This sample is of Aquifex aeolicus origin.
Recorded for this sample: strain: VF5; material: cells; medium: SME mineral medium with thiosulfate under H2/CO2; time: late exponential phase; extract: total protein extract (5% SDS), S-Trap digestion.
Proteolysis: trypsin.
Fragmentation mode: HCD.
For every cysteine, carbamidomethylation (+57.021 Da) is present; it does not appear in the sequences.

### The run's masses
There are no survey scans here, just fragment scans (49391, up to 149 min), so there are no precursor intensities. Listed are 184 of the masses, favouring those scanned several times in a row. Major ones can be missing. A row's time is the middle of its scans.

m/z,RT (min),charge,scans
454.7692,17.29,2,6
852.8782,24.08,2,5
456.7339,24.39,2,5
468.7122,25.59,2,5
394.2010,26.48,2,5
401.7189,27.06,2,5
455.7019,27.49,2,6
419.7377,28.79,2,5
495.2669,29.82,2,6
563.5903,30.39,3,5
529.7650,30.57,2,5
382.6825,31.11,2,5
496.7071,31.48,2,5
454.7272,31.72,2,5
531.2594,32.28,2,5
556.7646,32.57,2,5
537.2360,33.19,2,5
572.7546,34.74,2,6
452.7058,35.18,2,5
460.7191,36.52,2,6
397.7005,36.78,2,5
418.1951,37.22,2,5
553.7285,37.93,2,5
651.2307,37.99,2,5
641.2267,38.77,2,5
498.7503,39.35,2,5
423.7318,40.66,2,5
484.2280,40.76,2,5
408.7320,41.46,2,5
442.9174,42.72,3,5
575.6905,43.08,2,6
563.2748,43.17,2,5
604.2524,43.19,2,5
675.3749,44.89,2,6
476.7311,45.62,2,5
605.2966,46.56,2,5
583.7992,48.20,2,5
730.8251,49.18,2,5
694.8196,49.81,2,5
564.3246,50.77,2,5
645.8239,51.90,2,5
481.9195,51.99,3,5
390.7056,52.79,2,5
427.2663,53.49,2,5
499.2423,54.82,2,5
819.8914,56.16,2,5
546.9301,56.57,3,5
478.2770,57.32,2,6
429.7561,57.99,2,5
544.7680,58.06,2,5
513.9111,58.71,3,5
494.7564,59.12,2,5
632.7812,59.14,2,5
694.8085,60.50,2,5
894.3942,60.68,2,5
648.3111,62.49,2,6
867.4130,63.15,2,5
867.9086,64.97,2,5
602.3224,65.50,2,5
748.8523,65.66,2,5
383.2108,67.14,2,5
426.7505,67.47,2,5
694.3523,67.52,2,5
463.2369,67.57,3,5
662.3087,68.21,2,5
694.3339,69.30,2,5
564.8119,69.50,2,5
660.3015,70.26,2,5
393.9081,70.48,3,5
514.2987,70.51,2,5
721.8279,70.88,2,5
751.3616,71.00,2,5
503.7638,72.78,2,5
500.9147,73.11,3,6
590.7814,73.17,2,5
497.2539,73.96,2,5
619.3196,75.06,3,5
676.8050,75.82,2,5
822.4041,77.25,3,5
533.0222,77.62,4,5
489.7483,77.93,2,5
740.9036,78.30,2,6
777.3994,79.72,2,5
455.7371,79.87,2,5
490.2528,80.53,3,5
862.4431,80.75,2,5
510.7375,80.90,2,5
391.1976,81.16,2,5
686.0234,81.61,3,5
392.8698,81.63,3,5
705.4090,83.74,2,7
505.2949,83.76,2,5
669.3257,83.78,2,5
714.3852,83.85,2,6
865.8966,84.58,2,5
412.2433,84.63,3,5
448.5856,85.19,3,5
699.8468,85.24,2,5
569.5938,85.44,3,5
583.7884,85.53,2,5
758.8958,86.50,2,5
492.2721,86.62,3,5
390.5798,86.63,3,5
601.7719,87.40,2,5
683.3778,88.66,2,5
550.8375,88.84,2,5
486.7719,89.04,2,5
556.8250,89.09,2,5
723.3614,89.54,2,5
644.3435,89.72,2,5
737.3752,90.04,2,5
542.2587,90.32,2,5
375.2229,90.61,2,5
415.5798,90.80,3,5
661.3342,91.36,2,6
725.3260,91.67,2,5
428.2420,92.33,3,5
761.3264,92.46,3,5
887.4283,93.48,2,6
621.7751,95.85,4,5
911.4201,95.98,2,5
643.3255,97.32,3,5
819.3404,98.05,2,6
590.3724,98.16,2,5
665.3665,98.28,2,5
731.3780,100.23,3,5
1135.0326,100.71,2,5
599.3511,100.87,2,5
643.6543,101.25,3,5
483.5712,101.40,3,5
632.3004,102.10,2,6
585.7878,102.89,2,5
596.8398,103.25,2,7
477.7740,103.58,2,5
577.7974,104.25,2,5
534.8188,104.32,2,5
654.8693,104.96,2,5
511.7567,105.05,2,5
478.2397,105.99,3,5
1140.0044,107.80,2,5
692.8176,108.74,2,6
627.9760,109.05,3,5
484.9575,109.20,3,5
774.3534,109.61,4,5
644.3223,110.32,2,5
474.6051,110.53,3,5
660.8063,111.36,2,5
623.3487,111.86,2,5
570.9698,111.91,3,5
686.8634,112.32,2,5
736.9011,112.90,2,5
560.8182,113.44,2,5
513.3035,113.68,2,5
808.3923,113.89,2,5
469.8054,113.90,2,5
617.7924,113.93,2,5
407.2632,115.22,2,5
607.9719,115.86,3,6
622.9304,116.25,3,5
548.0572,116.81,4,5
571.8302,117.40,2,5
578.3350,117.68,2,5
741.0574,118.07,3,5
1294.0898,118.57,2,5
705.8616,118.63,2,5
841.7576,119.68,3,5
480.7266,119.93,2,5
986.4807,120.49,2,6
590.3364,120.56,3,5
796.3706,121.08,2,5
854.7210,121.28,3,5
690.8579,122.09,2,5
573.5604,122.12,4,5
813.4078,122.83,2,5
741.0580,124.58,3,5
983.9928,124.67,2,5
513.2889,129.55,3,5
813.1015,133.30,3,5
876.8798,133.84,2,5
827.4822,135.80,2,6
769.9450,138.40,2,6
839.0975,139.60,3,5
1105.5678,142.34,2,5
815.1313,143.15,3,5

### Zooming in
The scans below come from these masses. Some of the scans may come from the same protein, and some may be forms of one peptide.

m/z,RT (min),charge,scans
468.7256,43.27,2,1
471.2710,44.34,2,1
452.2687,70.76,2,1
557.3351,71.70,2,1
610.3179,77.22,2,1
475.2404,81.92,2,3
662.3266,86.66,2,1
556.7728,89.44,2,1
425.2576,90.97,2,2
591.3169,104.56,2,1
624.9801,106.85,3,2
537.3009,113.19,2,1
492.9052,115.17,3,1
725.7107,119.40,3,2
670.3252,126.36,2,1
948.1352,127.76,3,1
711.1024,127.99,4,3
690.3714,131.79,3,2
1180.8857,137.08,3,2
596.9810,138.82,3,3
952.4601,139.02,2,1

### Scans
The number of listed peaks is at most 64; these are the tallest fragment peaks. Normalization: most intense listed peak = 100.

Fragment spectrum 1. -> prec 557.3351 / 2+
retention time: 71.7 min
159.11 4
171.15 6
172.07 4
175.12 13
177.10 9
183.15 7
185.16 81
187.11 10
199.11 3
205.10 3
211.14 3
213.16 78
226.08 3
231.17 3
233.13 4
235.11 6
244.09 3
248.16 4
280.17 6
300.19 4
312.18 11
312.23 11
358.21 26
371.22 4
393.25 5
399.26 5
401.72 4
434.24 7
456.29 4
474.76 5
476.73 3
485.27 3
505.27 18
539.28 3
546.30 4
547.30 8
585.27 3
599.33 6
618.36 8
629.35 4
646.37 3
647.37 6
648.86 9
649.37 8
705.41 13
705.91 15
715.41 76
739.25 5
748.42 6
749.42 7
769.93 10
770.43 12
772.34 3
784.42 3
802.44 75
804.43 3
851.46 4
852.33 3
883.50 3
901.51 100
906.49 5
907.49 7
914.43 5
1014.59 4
Candidate: VIVSPIAGTTR
Confidence: 99%
Protein: GTPase Der (der, O67749)
Interpreted peaks: 175.12 y1 +R; 434.24 y4 +GTT; 505.27 y5 +A; 618.36 y6 +I; 715.41 y7 +P; 358.21 y7²⁺; 802.44 y8 +S; 401.72 y8²⁺; 901.51 y9 +V; 1014.59 y10 +I; 213.16 b2 +VI; 312.23 b3 +V; 399.26 b4 +S; 784.42 y8-H2O; 883.50 y9-H2O; 185.16 a2; 159.11 int. VS-CO; 183.15 int. PI-CO; 187.11 int. VS; 211.14 int. PI; 300.19 int. IVS

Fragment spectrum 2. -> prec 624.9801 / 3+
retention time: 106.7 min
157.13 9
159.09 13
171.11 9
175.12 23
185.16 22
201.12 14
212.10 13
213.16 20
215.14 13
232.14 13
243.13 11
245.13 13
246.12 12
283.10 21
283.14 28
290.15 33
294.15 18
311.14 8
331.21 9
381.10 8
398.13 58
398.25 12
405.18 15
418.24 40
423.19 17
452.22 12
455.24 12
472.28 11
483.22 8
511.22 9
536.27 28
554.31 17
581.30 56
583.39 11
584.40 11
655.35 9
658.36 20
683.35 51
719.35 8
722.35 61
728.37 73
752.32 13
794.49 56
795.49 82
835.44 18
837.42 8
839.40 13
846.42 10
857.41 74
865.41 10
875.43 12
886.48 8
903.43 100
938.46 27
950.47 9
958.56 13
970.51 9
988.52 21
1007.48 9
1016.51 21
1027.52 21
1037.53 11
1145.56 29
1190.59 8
Candidate: RPSNVEYGIEFYSVGR
Confidence: 99%
Protein: GTPase Der (der, O67749)
Interpreted peaks: 175.12 y1 +R; 232.14 y2 +G; 331.21 y3 +V; 418.24 y4 +S; 581.30 y5 +Y; 728.37 y6 +F; 857.41 y7 +E; 970.51 y8 +I; 1027.52 y9 +G; 1190.59 y10 +Y; 455.24 b4; 554.31 b5 +V; 683.35 b6 +E; 846.42 b7 +Y; 903.43 b8 +G; 452.22 b8²⁺; 1016.51 b9 +I; 1145.56 b10 +E; 839.40 y7-H2O; 719.35 b12-H2O²⁺; 655.35 a6; 875.43 a8; 988.52 a9; 171.11 int. GI; 215.14 int. IE-CO; 243.13 int. IE; 283.14 int. FY-CO; 311.14 int. FY
Further peaks fit a co-eluting peptide: EGNDLWLEM[Oxidation]K/2 at m/z 625.79, with 294.15 y2; 423.19 y3; 536.27 y4; 722.35 y5; 835.44 y6; 950.47 y7

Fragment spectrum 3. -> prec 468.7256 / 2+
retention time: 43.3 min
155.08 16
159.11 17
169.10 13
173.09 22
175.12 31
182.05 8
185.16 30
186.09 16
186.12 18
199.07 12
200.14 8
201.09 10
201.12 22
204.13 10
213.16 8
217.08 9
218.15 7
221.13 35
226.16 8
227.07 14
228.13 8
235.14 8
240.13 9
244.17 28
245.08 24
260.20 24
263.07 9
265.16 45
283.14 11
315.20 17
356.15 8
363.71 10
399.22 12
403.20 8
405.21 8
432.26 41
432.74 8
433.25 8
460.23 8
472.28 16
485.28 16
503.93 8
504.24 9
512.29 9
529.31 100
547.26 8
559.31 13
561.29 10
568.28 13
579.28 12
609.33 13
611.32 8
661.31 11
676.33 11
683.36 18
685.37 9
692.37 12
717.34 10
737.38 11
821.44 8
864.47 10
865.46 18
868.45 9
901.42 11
Candidate: EDYPGVTR
Confidence: 95%
Protein: GTPase Der (der, O67749)
Interpreted peaks: 175.12 y1 +R; 432.26 y4 +GVT; 529.31 y5 +P; 265.16 y5²⁺; 692.37 y6 +Y; 245.08 b2 +ED; 512.29 y5-NH3; 227.07 b2-H2O; 217.08 a2

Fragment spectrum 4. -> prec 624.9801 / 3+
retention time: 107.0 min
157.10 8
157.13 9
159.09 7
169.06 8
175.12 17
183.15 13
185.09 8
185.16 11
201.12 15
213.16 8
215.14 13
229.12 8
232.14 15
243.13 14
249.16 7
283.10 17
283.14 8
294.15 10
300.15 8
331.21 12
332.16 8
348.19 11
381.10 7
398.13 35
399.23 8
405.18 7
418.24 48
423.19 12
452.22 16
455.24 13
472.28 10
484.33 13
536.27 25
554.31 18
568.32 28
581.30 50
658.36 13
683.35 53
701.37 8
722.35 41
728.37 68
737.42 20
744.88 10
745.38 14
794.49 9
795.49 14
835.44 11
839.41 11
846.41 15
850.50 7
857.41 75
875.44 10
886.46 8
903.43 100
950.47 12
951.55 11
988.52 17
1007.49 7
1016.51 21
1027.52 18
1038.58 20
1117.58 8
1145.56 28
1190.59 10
The same precursor as scan 2 and at about the same time. Shared peaks include that scan's y2, y3, y4, y5, y6, y7, y9 and y10.
Candidate: RPSNVEYGIEFYSVGR
Confidence: 99%
Protein: GTPase Der (der, O67749)
Interpreted peaks: 175.12 y1 +R; 232.14 y2 +G; 331.21 y3 +V; 418.24 y4 +S; 581.30 y5 +Y; 728.37 y6 +F; 857.41 y7 +E; 1027.52 y9 +GI; 1190.59 y10 +Y; 455.24 b4; 554.31 b5 +V; 683.35 b6 +E; 846.41 b7 +Y; 903.43 b8 +G; 452.22 b8²⁺; 1016.51 b9 +I; 1145.56 b10 +E; 839.41 y7-H2O; 875.44 a8; 988.52 a9; 157.10 int. VG; 185.09 int. PS; 201.12 int. VE-CO; 215.14 int. IE-CO; 229.12 int. VE; 243.13 int. IE; 300.15 int. GIE
Further peaks fit a co-eluting peptide: EGNDLWLEM[Oxidation]K/2 at m/z 625.79, with 294.15 y2; 423.19 y3; 536.27 y4; 722.35 y5; 835.44 y6; 950.47 y7

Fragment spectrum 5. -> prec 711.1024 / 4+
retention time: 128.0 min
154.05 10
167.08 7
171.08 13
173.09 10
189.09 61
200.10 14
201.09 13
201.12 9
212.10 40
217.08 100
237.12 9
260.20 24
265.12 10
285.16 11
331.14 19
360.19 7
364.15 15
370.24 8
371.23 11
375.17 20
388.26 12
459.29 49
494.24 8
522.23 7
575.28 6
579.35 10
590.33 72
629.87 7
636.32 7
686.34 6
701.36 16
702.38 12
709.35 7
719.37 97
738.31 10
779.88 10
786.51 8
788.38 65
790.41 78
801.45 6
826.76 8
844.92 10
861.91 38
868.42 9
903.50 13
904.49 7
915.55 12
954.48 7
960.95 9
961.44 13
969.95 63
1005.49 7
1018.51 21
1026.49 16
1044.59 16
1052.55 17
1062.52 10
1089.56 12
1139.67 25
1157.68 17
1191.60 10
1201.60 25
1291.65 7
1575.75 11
Candidate: SEFPNYPVHLHTQTTADLAEMAQLK
Confidence: 99%
Protein: Oxaloacetate decarboxylase alpha chain (oadA, O67544)
Interpreted peaks: 260.20 y2 +LK; 388.26 y3 +Q; 459.29 y4 +A; 590.33 y5 +M; 719.37 y6 +E; 360.19 y6²⁺; 790.41 y7 +A; 903.50 y8 +L; 1018.51 y9 +D; 1089.56 y10 +A; 1291.65 y12 +TT; 954.48 y17²⁺; 1052.55 y19²⁺ +PV; 826.76 y22³⁺ +PNY; 217.08 b2 +SE; 364.15 b3 +F; 738.31 b6 +PNY; 969.95 b17²⁺; 1026.49 b18²⁺ +L; 370.24 y3-H2O; 371.23 y3-NH3; 701.36 y6-H2O; 960.95 b17-H2O²⁺; 961.44 b17-NH3²⁺; 189.09 a2; 173.09 int. TA; 200.10 int. AQ; 201.09 int. AE; 212.10 int. PN; 331.14 int. MAQ; 375.17 int. PNY; 522.23 int. FPNY

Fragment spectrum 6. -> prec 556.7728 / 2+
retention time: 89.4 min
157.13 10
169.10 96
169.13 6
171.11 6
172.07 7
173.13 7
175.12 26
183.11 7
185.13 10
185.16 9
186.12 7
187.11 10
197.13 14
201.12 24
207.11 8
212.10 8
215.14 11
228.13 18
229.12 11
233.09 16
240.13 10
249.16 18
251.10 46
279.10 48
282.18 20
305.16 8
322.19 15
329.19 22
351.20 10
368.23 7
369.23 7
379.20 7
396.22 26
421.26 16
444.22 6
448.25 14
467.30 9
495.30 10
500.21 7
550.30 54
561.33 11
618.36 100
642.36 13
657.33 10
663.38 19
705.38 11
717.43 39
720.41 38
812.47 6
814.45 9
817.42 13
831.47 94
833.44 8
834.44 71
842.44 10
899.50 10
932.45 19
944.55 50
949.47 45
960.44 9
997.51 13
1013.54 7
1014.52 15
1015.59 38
Candidate: YDNGIEVFR
Confidence: 99%
Protein: Oxaloacetate decarboxylase alpha chain (oadA, O67544)
Interpreted peaks: 175.12 y1 +R; 322.19 y2 +F; 421.26 y3 +V; 550.30 y4 +E; 663.38 y5 +I; 720.41 y6 +G; 834.44 y7 +N; 949.47 y8 +D; 279.10 b2 +YD; 305.16 y2-NH3; 817.42 y7-NH3; 932.45 y8-NH3; 251.10 a2

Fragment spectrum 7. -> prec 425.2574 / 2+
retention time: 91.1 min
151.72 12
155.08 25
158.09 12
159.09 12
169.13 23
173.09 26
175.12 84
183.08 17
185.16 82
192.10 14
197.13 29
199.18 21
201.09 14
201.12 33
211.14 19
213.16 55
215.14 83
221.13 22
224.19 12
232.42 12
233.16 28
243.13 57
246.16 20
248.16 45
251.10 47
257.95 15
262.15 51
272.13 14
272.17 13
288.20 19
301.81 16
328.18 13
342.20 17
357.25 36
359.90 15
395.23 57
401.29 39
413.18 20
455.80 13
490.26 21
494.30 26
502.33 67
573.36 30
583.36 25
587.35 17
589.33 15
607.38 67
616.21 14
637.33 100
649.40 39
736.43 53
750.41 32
Candidate: IELVFTK
Confidence: 90%
Protein: Uncharacterized protein (aq_1442, O67430)
Interpreted peaks: 248.16 y2 +TK; 395.23 y3 +F; 494.30 y4 +V; 607.38 y5 +L; 736.43 y6 +E; 243.13 b2 +IE; 215.14 a2; 342.20 int. ELV

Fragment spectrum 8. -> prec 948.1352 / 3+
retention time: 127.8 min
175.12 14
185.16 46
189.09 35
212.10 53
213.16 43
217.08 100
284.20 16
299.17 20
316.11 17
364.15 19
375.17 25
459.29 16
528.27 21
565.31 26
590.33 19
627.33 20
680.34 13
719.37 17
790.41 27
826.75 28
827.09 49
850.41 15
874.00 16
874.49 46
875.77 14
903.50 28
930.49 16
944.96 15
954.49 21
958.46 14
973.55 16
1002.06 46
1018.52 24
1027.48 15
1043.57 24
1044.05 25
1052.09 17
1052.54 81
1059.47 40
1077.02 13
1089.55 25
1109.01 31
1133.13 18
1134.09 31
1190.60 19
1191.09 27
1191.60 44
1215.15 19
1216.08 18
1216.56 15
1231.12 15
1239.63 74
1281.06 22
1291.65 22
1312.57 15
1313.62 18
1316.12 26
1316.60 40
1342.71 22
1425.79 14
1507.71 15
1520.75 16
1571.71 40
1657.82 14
Candidate: SEFPNYPVHLHTQTTADLAEMAQLK with an M+1 precursor
Confidence: 99%
Protein: Oxaloacetate decarboxylase alpha chain (oadA, O67544)
Interpreted peaks: 459.29 y4; 590.33 y5 +M; 719.37 y6 +E; 790.41 y7 +A; 903.50 y8 +L; 1018.52 y9 +D; 1089.55 y10 +A; 1190.60 y11 +T; 1291.65 y12 +T; 1520.75 y14 +TQ; 1657.82 y15 +H; 954.49 y17²⁺ +HL; 1052.54 y19²⁺ +PV; 1134.09 y20²⁺ +Y; 1191.09 y21²⁺ +N; 1239.63 y22²⁺ +P; 826.75 y22³⁺; 875.77 y23³⁺ +F; 217.08 b2 +SE; 364.15 b3 +F; 1044.05 y19-NH3²⁺; 1231.12 y22-NH3²⁺; 189.09 a2; 375.17 int. PNY; 827.09 y22³⁺ M+1; 1191.60 y11 M+1

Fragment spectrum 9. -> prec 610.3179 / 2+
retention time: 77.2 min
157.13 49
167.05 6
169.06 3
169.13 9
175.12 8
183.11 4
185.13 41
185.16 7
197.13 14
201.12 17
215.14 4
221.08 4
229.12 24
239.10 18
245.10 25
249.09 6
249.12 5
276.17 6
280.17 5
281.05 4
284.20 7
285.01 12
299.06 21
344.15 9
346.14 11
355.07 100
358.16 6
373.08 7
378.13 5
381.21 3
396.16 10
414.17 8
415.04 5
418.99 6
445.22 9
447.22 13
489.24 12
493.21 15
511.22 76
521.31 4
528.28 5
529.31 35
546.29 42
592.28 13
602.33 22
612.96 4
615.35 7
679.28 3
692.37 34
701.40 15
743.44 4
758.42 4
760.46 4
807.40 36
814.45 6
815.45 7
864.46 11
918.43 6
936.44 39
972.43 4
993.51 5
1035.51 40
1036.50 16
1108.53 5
Relative to scan 3, the neutral mass is about 283.18 Da heavier. The peaks in common include that scan's y1, y5 and y6.
Candidate: AIVEDYPGVTR
Confidence: 99%
Protein: GTPase Der (der, O67749)
Interpreted peaks: 175.12 y1 +R; 276.17 y2 +T; 529.31 y5 +PGV; 692.37 y6 +Y; 807.40 y7 +D; 936.44 y8 +E; 1035.51 y9 +V; 185.13 b2 +AI; 284.20 b3 +V; 918.43 y8-H2O; 157.13 a2; 344.15 int. VED

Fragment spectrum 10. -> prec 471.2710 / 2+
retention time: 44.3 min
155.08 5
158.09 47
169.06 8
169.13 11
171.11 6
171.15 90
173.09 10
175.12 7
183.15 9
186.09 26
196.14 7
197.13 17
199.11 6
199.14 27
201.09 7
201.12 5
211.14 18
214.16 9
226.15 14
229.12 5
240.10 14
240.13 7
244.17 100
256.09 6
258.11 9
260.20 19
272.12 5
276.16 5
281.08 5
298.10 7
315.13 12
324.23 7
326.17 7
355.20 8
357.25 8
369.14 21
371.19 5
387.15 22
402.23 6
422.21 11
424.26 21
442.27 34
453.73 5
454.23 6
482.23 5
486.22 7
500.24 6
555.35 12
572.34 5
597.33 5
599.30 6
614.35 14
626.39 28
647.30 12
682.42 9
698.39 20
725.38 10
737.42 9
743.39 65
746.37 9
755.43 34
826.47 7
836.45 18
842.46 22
Candidate: VVEQEIPK
Confidence: 98%
Protein: GTPase Der (der, O67749)
Interpreted peaks: 244.17 y2 +PK; 357.25 y3 +I; 614.35 y5 +QE; 743.39 y6 +E; 842.46 y7 +V; 199.14 b2 +VV; 226.15 y2-H2O; 597.33 y5-NH3; 725.38 y6-H2O; 171.15 a2; 369.14 int. EQE-H2O; 371.19 int. QEI; 387.15 int. EQE; 486.22 int. VEQE; 500.24 int. EQEI
Further peaks fit a co-eluting peptide: NAEALPTPK/2 at m/z 470.76, with 186.09 b2; 315.13 b3; 442.27 y4; 555.35 y5; 626.39 y6; 755.43 y7; 826.47 y8

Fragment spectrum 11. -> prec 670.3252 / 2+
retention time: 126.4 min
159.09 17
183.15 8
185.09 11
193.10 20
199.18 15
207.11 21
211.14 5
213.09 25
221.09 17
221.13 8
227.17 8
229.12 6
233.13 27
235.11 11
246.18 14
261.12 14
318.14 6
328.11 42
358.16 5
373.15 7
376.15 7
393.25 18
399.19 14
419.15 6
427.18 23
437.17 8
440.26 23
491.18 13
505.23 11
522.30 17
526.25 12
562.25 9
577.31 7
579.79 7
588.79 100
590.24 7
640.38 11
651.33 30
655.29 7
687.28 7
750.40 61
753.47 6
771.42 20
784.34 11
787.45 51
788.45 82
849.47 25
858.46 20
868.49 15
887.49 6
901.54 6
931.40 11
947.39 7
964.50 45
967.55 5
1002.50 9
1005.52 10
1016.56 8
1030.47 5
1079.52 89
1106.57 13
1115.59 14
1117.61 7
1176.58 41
Candidate: YPDDVVEEFVK
Confidence: 99%
Protein: Oxaloacetate decarboxylase alpha chain (oadA, O67544)
Interpreted peaks: 246.18 y2 +VK; 393.25 y3 +F; 522.30 y4 +E; 651.33 y5 +E; 750.40 y6 +V; 849.47 y7 +V; 964.50 y8 +D; 1079.52 y9 +D; 1176.58 y10 +P; 588.79 y10²⁺; 261.12 b2 +YP; 376.15 b3 +D; 491.18 b4 +D; 590.24 b5 +V; 947.39 b8 +VEE; 579.79 y10-H2O²⁺; 233.13 a2; 562.25 a5; 185.09 int. PD-CO; 213.09 int. PD; 229.12 int. VE; 328.11 int. PDD; 358.16 int. VEE; 427.18 int. PDDV; 505.23 int. VEEF; 526.25 int. PDDVV; 655.29 int. PDDVVE

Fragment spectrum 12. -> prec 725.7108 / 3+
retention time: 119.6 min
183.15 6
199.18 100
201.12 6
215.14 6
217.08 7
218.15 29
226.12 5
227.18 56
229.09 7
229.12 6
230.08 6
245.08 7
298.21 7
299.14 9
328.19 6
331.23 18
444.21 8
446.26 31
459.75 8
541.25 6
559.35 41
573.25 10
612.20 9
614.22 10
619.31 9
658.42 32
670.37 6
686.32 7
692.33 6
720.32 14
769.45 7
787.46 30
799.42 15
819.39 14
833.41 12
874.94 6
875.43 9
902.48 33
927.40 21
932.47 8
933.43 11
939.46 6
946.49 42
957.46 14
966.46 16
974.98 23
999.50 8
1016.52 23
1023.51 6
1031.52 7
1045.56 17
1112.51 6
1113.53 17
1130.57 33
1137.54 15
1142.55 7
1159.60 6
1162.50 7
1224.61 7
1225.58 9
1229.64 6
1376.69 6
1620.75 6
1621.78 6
Candidate: no reliable match

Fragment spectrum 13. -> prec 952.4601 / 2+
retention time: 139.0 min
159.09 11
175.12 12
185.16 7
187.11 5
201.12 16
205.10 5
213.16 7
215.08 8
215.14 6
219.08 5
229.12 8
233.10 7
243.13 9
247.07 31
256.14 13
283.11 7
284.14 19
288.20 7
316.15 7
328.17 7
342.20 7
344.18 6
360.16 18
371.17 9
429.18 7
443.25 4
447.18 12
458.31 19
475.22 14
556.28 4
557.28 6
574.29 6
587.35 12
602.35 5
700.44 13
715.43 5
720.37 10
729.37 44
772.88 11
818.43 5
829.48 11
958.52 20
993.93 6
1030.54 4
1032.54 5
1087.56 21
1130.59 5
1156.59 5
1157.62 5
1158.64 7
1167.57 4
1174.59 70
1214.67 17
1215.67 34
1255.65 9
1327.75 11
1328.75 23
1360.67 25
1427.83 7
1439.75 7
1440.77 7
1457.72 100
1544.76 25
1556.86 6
Candidate: MDISPWSEEELEGIIR
Confidence: 99%
Protein: GTPase Der (der, O67749)
Interpreted peaks: 175.12 y1 +R; 288.20 y2 +I; 458.31 y4 +GI; 587.35 y5 +E; 700.44 y6 +L; 829.48 y7 +E; 958.52 y8 +E; 1087.56 y9 +E; 1174.59 y10 +S; 1360.67 y11 +W; 1457.72 y12 +P; 729.37 y12²⁺; 1544.76 y13 +S; 772.88 y13²⁺; 247.07 b2 +MD; 360.16 b3 +I; 1156.59 y10-H2O; 720.37 y12-H2O²⁺; 429.18 b4-H2O; 219.08 a2; 201.12 int. IS; 215.14 int. EL-CO; 229.12 int. DI; 243.13 int. EL; 256.14 int. PW-CO; 284.14 int. PW; 316.15 int. DIS; 371.17 int. SPW; 159.09 Imm-W

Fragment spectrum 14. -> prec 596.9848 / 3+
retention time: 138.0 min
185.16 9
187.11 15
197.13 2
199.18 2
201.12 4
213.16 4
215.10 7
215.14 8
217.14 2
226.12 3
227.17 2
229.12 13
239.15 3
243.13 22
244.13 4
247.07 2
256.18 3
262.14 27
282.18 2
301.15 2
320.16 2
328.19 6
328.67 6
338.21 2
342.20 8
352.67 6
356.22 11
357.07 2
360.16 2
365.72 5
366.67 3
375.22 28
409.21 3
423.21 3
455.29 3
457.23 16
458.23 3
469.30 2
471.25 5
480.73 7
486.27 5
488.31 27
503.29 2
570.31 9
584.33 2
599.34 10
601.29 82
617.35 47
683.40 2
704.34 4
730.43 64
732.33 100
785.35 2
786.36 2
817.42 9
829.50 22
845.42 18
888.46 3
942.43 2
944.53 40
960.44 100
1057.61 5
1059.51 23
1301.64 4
Candidate: VRTEDMLDVIEILDK
Confidence: 99%
Protein: Oxaloacetate decarboxylase alpha chain (oadA, O67544)
Interpreted peaks: 262.14 y2 +DK; 375.22 y3 +L; 488.31 y4 +I; 617.35 y5 +E; 730.43 y6 +I; 365.72 y6²⁺; 829.50 y7 +V; 944.53 y8 +D; 1057.61 y9 +L; 256.18 b2 +VR; 486.27 b4 +TE; 601.29 b5 +D; 301.15 b5²⁺; 732.33 b6 +M; 366.67 b6²⁺; 845.42 b7 +L; 423.21 b7²⁺; 960.44 b8 +D; 480.73 b8²⁺; 1059.51 b9 +V; 1301.64 b11 +IE; 244.13 y2-H2O; 599.34 y5-H2O; 239.15 b2-NH3; 942.43 b8-H2O; 704.34 a6; 817.42 a7; 185.16 int. VI-CO; 187.11 int. DV-CO; 199.18 int. IL-CO; 201.12 int. LD-CO; 213.16 int. VI; 215.10 int. DV; 215.14 int. IE-CO; 227.17 int. IL; 229.12 int. LD; 243.13 int. IE; 247.07 int. DM; 328.19 int. LDV; 338.21 int. IEI-H2O; 342.20 int. VIE; 356.22 int. IEI; 360.16 int. DML; 455.29 int. VIEI; 457.23 int. DVIE; 469.30 int. IEIL; 471.25 int. EILD

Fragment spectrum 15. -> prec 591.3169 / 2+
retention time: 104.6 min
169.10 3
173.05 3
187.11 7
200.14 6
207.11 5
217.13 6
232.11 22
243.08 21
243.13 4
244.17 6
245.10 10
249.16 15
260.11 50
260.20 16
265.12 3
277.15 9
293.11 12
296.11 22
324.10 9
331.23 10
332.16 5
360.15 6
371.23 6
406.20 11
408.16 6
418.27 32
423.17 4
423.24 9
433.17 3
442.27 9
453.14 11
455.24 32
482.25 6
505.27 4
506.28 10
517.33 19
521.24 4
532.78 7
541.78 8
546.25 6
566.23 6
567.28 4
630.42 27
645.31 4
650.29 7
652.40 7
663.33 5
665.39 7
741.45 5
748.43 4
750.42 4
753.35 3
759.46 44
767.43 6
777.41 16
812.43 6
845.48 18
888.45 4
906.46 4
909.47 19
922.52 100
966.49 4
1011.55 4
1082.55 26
Candidate: VCYELVSALK
Confidence: 99%
Protein: Oxaloacetate decarboxylase alpha chain (oadA, O67544)
Interpreted peaks: 260.20 y2 +LK; 331.23 y3 +A; 418.27 y4 +S; 517.33 y5 +V; 630.42 y6 +L; 759.46 y7 +E; 922.52 y8 +Y; 1082.55 y9 +C; 541.78 y9²⁺; 260.11 b2 +VC; 423.17 b3 +Y; 741.45 y7-H2O; 371.23 y7-H2O²⁺; 532.78 y9-H2O²⁺; 232.11 a2; 169.10 int. VS-H2O; 187.11 int. VS; 243.13 int. EL; 265.12 int. YE-CO; 293.11 int. YE; 296.11 int. CY-CO; 324.10 int. CY; 406.20 int. YEL; 453.14 int. CYE; 505.27 int. YELV; 566.23 int. CYEL

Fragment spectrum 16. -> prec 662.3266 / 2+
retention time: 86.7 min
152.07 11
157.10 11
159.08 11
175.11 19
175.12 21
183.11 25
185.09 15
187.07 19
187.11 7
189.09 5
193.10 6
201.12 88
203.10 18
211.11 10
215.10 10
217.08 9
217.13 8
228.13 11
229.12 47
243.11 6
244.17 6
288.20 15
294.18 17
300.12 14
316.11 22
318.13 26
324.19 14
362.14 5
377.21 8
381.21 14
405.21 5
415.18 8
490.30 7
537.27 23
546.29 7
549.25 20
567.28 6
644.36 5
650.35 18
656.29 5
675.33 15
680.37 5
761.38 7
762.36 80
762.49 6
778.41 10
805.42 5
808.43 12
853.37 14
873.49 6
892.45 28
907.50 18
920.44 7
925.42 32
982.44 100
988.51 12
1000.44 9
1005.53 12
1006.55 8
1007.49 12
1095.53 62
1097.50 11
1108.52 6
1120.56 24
Candidate: EVLGYSEEEIR
Confidence: 99%
Protein: Uncharacterized protein (aq_1442, O67430)
Interpreted peaks: 175.12 y1 +R; 288.20 y2 +I; 546.29 y4 +EE; 675.33 y5 +E; 762.36 y6 +S; 925.42 y7 +Y; 982.44 y8 +G; 1095.53 y9 +L; 229.12 b2 +EV; 211.11 b2-H2O; 324.19 b3-H2O; 381.21 b4-H2O; 201.12 a2; 189.09 int. SE-CO; 217.08 int. SE

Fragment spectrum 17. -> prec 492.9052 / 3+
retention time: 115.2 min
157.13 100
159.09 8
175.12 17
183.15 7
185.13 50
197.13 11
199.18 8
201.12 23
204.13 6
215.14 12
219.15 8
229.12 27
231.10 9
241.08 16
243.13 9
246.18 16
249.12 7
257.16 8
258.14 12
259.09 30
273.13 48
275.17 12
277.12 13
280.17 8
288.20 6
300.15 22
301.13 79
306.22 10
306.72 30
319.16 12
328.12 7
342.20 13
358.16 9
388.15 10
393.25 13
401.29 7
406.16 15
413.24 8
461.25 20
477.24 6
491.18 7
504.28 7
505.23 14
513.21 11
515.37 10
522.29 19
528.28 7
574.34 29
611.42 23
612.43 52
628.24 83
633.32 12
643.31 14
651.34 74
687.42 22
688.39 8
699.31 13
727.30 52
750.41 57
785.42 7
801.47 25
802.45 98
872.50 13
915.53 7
Compared with scan 11, the neutral mass is about 137.06 Da heavier. The peaks in common include that scan's y2, y3, y4, y5 and y6. Shifted by that mass: that scan's b3 to 513.21 (b4 here), b4 to 628.24 (b5 here), b5 to 727.30 (b6 here).
Candidate: HYPDDVVEEFVK
Confidence: 99%
Protein: Oxaloacetate decarboxylase alpha chain (oadA, O67544)
Interpreted peaks: 246.18 y2 +VK; 393.25 y3 +F; 197.13 y3²⁺; 522.29 y4 +E; 651.34 y5 +E; 750.41 y6 +V; 301.13 b2 +HY; 513.21 b4 +PD; 628.24 b5 +D; 727.30 b6 +V; 504.28 y4-H2O; 633.32 y5-H2O; 273.13 a2; 699.31 a6; 328.12 int. PDD; 358.16 int. VEE; 388.15 int. EEF-H2O; 406.16 int. EEF; 491.18 int. YPDD; 505.23 int. VEEF
Further peaks fit a co-eluting peptide: ALDLLWQK/2 at m/z 493.79, with 185.13 b2; 275.17 y2; 300.15 b3; 413.24 b4; 461.25 y3; 574.34 y4; 687.42 y5; 802.45 y6; 915.53 y7

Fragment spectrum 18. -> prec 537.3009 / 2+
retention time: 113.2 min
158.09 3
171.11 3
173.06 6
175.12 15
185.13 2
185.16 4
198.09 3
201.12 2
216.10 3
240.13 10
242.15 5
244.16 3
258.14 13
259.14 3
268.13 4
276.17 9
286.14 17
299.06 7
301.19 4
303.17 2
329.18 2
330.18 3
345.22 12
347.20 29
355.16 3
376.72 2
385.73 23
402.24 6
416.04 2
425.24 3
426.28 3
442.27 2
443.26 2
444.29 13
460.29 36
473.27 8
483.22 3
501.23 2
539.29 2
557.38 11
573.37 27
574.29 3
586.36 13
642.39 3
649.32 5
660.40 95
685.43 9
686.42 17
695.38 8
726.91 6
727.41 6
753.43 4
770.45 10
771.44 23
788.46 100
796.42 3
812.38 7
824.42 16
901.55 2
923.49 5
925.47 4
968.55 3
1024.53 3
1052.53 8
Candidate: DGIQSLLATR
Confidence: 99%
Protein: Oxaloacetate decarboxylase alpha chain (oadA, O67544)
Interpreted peaks: 175.12 y1 +R; 276.17 y2 +T; 347.20 y3 +A; 460.29 y4 +L; 573.37 y5 +L; 660.40 y6 +S; 788.46 y7 +Q; 901.55 y8 +I; 173.06 b2 +DG; 286.14 b3 +I; 501.23 b5 +QS; 158.09 y1-NH3; 259.14 y2-NH3; 330.18 y3-NH3; 443.26 y4-NH3; 642.39 y6-H2O; 770.45 y7-H2O; 771.44 y7-NH3; 385.73 y7-H2O²⁺; 442.27 y8-H2O²⁺; 268.13 b3-H2O; 483.22 b5-H2O; 258.14 a3; 171.11 int. GI; 185.13 int. LA; 198.09 int. QS-H2O; 201.12 int. SL; 216.10 int. QS; 242.15 int. IQ; 329.18 int. IQS
Further peaks fit a co-eluting peptide: KIEYDYLVIATGPK/3 at m/z 537.30, with 244.16 y2; 301.19 y3; 402.24 y4; 473.27 y5; 586.36 y6; 649.32 b5; 685.43 y7; 812.38 b6; 925.47 b7; 1024.53 b8

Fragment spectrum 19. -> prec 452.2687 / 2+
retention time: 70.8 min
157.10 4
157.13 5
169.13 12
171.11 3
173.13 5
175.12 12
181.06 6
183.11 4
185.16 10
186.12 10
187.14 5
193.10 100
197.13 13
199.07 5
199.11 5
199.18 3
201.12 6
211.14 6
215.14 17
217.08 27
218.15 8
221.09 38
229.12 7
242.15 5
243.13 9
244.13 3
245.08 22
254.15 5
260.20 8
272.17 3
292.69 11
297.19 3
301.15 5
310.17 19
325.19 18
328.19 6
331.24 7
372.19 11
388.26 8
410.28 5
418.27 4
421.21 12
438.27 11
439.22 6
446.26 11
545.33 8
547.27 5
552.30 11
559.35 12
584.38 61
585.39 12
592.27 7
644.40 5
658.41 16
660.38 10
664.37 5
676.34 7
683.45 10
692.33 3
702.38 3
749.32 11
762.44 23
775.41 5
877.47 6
Candidate: GYVPVGAIK
Confidence: 98%
Protein: Uncharacterized protein (aq_1442, O67430)
Interpreted peaks: 260.20 y2 +IK; 331.24 y3 +A; 388.26 y4 +G; 584.38 y6 +PV; 292.69 y6²⁺; 683.45 y7 +V; 221.09 b2 +GY; 193.10 a2; 242.15 int. GAI; 254.15 int. PVG; 325.19 int. PVGA; 438.27 int. PVGAI
Further peaks fit a co-eluting peptide: GYAGKDPLIEYK/3 at m/z 451.91, with 310.17 y2; 439.22 y3; 552.30 y4; 592.27 b6; 762.44 y6; 877.47 y7

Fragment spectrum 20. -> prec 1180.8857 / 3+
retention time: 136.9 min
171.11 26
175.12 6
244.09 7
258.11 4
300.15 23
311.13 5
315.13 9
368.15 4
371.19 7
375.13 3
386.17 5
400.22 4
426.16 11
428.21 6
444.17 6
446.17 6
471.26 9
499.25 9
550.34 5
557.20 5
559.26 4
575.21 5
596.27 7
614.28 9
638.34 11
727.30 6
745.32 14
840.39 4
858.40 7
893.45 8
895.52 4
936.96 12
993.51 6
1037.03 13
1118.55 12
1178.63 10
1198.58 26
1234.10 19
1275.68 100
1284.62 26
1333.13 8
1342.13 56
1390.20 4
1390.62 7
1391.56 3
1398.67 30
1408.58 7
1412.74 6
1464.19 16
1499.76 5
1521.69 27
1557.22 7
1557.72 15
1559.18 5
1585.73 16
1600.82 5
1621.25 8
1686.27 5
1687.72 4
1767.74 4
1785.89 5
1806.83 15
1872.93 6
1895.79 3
Candidate: GIEAGADMIDTACYSLSGQTSHPPGETMIYVLR
Confidence: 99%
Protein: Oxaloacetate decarboxylase alpha chain (oadA, O67544)
Interpreted peaks: 175.12 y1 +R; 550.34 y4 +YVL; 895.52 y7 +TMI; 1178.63 y10 +PGE; 1275.68 y11 +P; 638.34 y11²⁺; 1412.74 y12 +H; 1499.76 y13 +S; 1600.82 y14 +T; 1785.89 y16 +GQ; 893.45 y16²⁺; 1872.93 y17 +S; 936.96 y17²⁺; 993.51 y18²⁺ +L; 1037.03 y19²⁺ +S; 1118.55 y20²⁺ +Y; 1198.58 y21²⁺ +C; 1234.10 y22²⁺ +A; 1284.62 y23²⁺ +T; 1342.13 y24²⁺ +D; 1398.67 y25²⁺ +I; 1464.19 y26²⁺ +M; 1521.69 y27²⁺ +D; 1557.22 y28²⁺ +A; 1585.73 y29²⁺ +G; 1621.25 y30²⁺ +A; 171.11 b2 +GI; 300.15 b3 +E; 371.19 b4 +A; 428.21 b5 +G; 499.25 b6 +A; 614.28 b7 +D; 745.32 b8 +M; 858.40 b9 +I; 1333.13 y24-H2O²⁺; 596.27 b7-H2O; 727.30 b8-H2O; 840.39 b9-H2O; 400.22 a5; 471.26 a6; 244.09 int. GAD; 258.11 int. EAG; 315.13 int. AGAD; 375.13 int. GADM; 1557.72 y28²⁺ M+1

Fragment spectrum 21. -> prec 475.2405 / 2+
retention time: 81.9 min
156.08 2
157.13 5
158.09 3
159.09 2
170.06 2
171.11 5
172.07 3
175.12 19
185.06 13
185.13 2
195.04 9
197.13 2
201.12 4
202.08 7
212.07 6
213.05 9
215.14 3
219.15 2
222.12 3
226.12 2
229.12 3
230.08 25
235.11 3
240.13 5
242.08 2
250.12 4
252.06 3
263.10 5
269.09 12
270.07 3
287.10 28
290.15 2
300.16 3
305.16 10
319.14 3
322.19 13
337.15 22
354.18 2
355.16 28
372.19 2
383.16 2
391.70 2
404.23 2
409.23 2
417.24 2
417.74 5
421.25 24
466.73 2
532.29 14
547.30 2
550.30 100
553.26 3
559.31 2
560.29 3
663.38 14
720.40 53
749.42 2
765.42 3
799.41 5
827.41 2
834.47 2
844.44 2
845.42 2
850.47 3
Against scan 6, the neutral mass is about 163.06 Da lighter. The peaks in common include scan 6's y1, y2, y3, y4, y5 and y6.
Candidate: DNGIEVFR
Confidence: 99%
Protein: Oxaloacetate decarboxylase alpha chain (oadA, O67544)
Interpreted peaks: 175.12 y1 +R; 322.19 y2 +F; 421.25 y3 +V; 550.30 y4 +E; 663.38 y5 +I; 720.40 y6 +G; 230.08 b2 +DN; 287.10 b3 +G; 158.09 y1-NH3; 305.16 y2-NH3; 404.23 y3-NH3; 532.29 y4-H2O; 212.07 b2-H2O; 213.05 b2-NH3; 269.09 b3-H2O; 270.07 b3-NH3; 383.16 b4-NH3; 202.08 a2; 466.73 p-NH3²⁺; 171.11 int. GI; 172.07 int. NG; 201.12 int. EV-CO; 229.12 int. EV; 300.16 int. GIE

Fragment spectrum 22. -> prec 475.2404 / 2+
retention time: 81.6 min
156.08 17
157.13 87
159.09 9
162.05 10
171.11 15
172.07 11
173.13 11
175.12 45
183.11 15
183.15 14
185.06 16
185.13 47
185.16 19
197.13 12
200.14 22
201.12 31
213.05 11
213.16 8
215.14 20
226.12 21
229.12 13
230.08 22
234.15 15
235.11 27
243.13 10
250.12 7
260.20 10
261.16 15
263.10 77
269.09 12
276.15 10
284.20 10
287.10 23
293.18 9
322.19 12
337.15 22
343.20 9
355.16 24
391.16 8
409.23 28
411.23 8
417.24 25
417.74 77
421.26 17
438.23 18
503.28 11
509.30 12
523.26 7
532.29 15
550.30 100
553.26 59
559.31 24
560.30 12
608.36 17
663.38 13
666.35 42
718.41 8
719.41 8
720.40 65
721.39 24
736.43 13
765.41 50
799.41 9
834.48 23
Same precursor as scan 21 and at about the same time. Recurring here: scan 21's b2, b3, y1, y2, y3, y4, y5 and y6.
Candidate: DNGIEVFR
Confidence: 99%
Protein: Oxaloacetate decarboxylase alpha chain (oadA, O67544)
Interpreted peaks: 175.12 y1 +R; 322.19 y2 +F; 421.26 y3 +V; 550.30 y4 +E; 663.38 y5 +I; 720.40 y6 +G; 230.08 b2 +DN; 287.10 b3 +G; 532.29 y4-H2O; 213.05 b2-NH3; 269.09 b3-H2O

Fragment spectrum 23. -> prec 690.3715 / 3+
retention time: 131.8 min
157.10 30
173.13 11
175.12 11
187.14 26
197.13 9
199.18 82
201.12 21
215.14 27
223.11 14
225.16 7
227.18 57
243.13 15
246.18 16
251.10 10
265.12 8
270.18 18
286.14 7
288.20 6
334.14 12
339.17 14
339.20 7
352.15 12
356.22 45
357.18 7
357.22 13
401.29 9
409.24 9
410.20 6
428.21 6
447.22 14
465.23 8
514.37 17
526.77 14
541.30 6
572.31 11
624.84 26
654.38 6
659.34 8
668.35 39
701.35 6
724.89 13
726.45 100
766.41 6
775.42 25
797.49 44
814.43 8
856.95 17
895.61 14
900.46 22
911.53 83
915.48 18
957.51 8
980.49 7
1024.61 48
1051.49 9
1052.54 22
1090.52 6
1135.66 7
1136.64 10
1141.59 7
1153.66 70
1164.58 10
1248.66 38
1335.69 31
Candidate: GVLSYTISPVHTIEYYVK
Confidence: 99%
Protein: Oxaloacetate decarboxylase alpha chain (oadA, O67544)
Interpreted peaks: 246.18 y2 +VK; 409.24 y3 +Y; 572.31 y4 +Y; 701.35 y5 +E; 814.43 y6 +I; 915.48 y7 +T; 1052.54 y8 +H; 526.77 y8²⁺; 1248.66 y10 +PV; 624.84 y10²⁺; 1335.69 y11 +S; 668.35 y11²⁺; 724.89 y12²⁺ +I; 775.42 y13²⁺ +T; 856.95 y14²⁺ +Y; 900.46 y15²⁺ +S; 157.10 b2 +GV; 270.18 b3 +L; 357.22 b4 +S; 659.34 y11-H2O²⁺; 766.41 y13-H2O²⁺; 339.20 b4-H2O; 334.14 int. SYT-H2O; 352.15 int. SYT; 465.23 int. LSYT
Further peaks fit a co-eluting peptide: LIELNAPDIIIR/2 at m/z 690.42, with 175.12 y1; 227.18 b2; 288.20 y2; 356.22 b3; 401.29 y3; 514.37 y4; 654.38 b6; 726.45 y6; 797.49 y7; 911.53 y8; 1024.61 y9; 1153.66 y10

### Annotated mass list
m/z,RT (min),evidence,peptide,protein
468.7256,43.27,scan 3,EDYPGVTR,der
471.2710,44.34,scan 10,VVEQEIPK,der
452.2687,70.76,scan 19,GYVPVGAIK,Uncharacterized protein (O67430)
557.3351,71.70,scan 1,VIVSPIAGTTR,der
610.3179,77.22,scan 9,AIVEDYPGVTR,der
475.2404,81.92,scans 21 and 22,DNGIEVFR,oadA
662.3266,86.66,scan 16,EVLGYSEEEIR,Uncharacterized protein (O67430)
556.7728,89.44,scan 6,YDNGIEVFR,oadA
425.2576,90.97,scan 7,IELVFTK,Uncharacterized protein (O67430)
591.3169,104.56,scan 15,VCYELVSALK,oadA
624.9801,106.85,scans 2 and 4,RPSNVEYGIEFYSVGR,der
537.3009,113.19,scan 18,DGIQSLLATR,oadA
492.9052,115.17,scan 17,HYPDDVVEEFVK,oadA
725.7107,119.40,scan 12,unknown,-
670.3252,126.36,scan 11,YPDDVVEEFVK,oadA
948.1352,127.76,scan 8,SEFPNYPVHLHTQTTADLAEMAQLK with an M+1 precursor,oadA
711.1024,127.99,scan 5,SEFPNYPVHLHTQTTADLAEMAQLK,oadA
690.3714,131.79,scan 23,GVLSYTISPVHTIEYYVK,oadA
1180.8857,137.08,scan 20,GIEAGADMIDTACYSLSGQTSHPPGETMIYVLR,oadA
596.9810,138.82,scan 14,VRTEDMLDVIEILDK,oadA
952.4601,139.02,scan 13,MDISPWSEEELEGIIR,der

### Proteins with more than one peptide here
- Scans 1, 2, 3, 4, 9, 10 and 13: 6 peptides of GTPase Der (der, O67749). These scans cover residues 28-38, 75-82, 200-210, 234-249 and 295-310 of its 433 residues.
- Scans 5, 6, 8, 11, 14, 15, 17, 18, 20, 21, 22 and 23: 10 peptides of Oxaloacetate decarboxylase alpha chain (oadA, O67544). These scans cover residues 13-37, 92-103, 106-114, 141-158 and 184-251 of its 620 residues.
- Scans 7, 16 and 19: 3 peptides of Uncharacterized protein (aq_1442, O67430). These scans cover residues 75-83, 128-134 and 258-268 of its 1054 residues.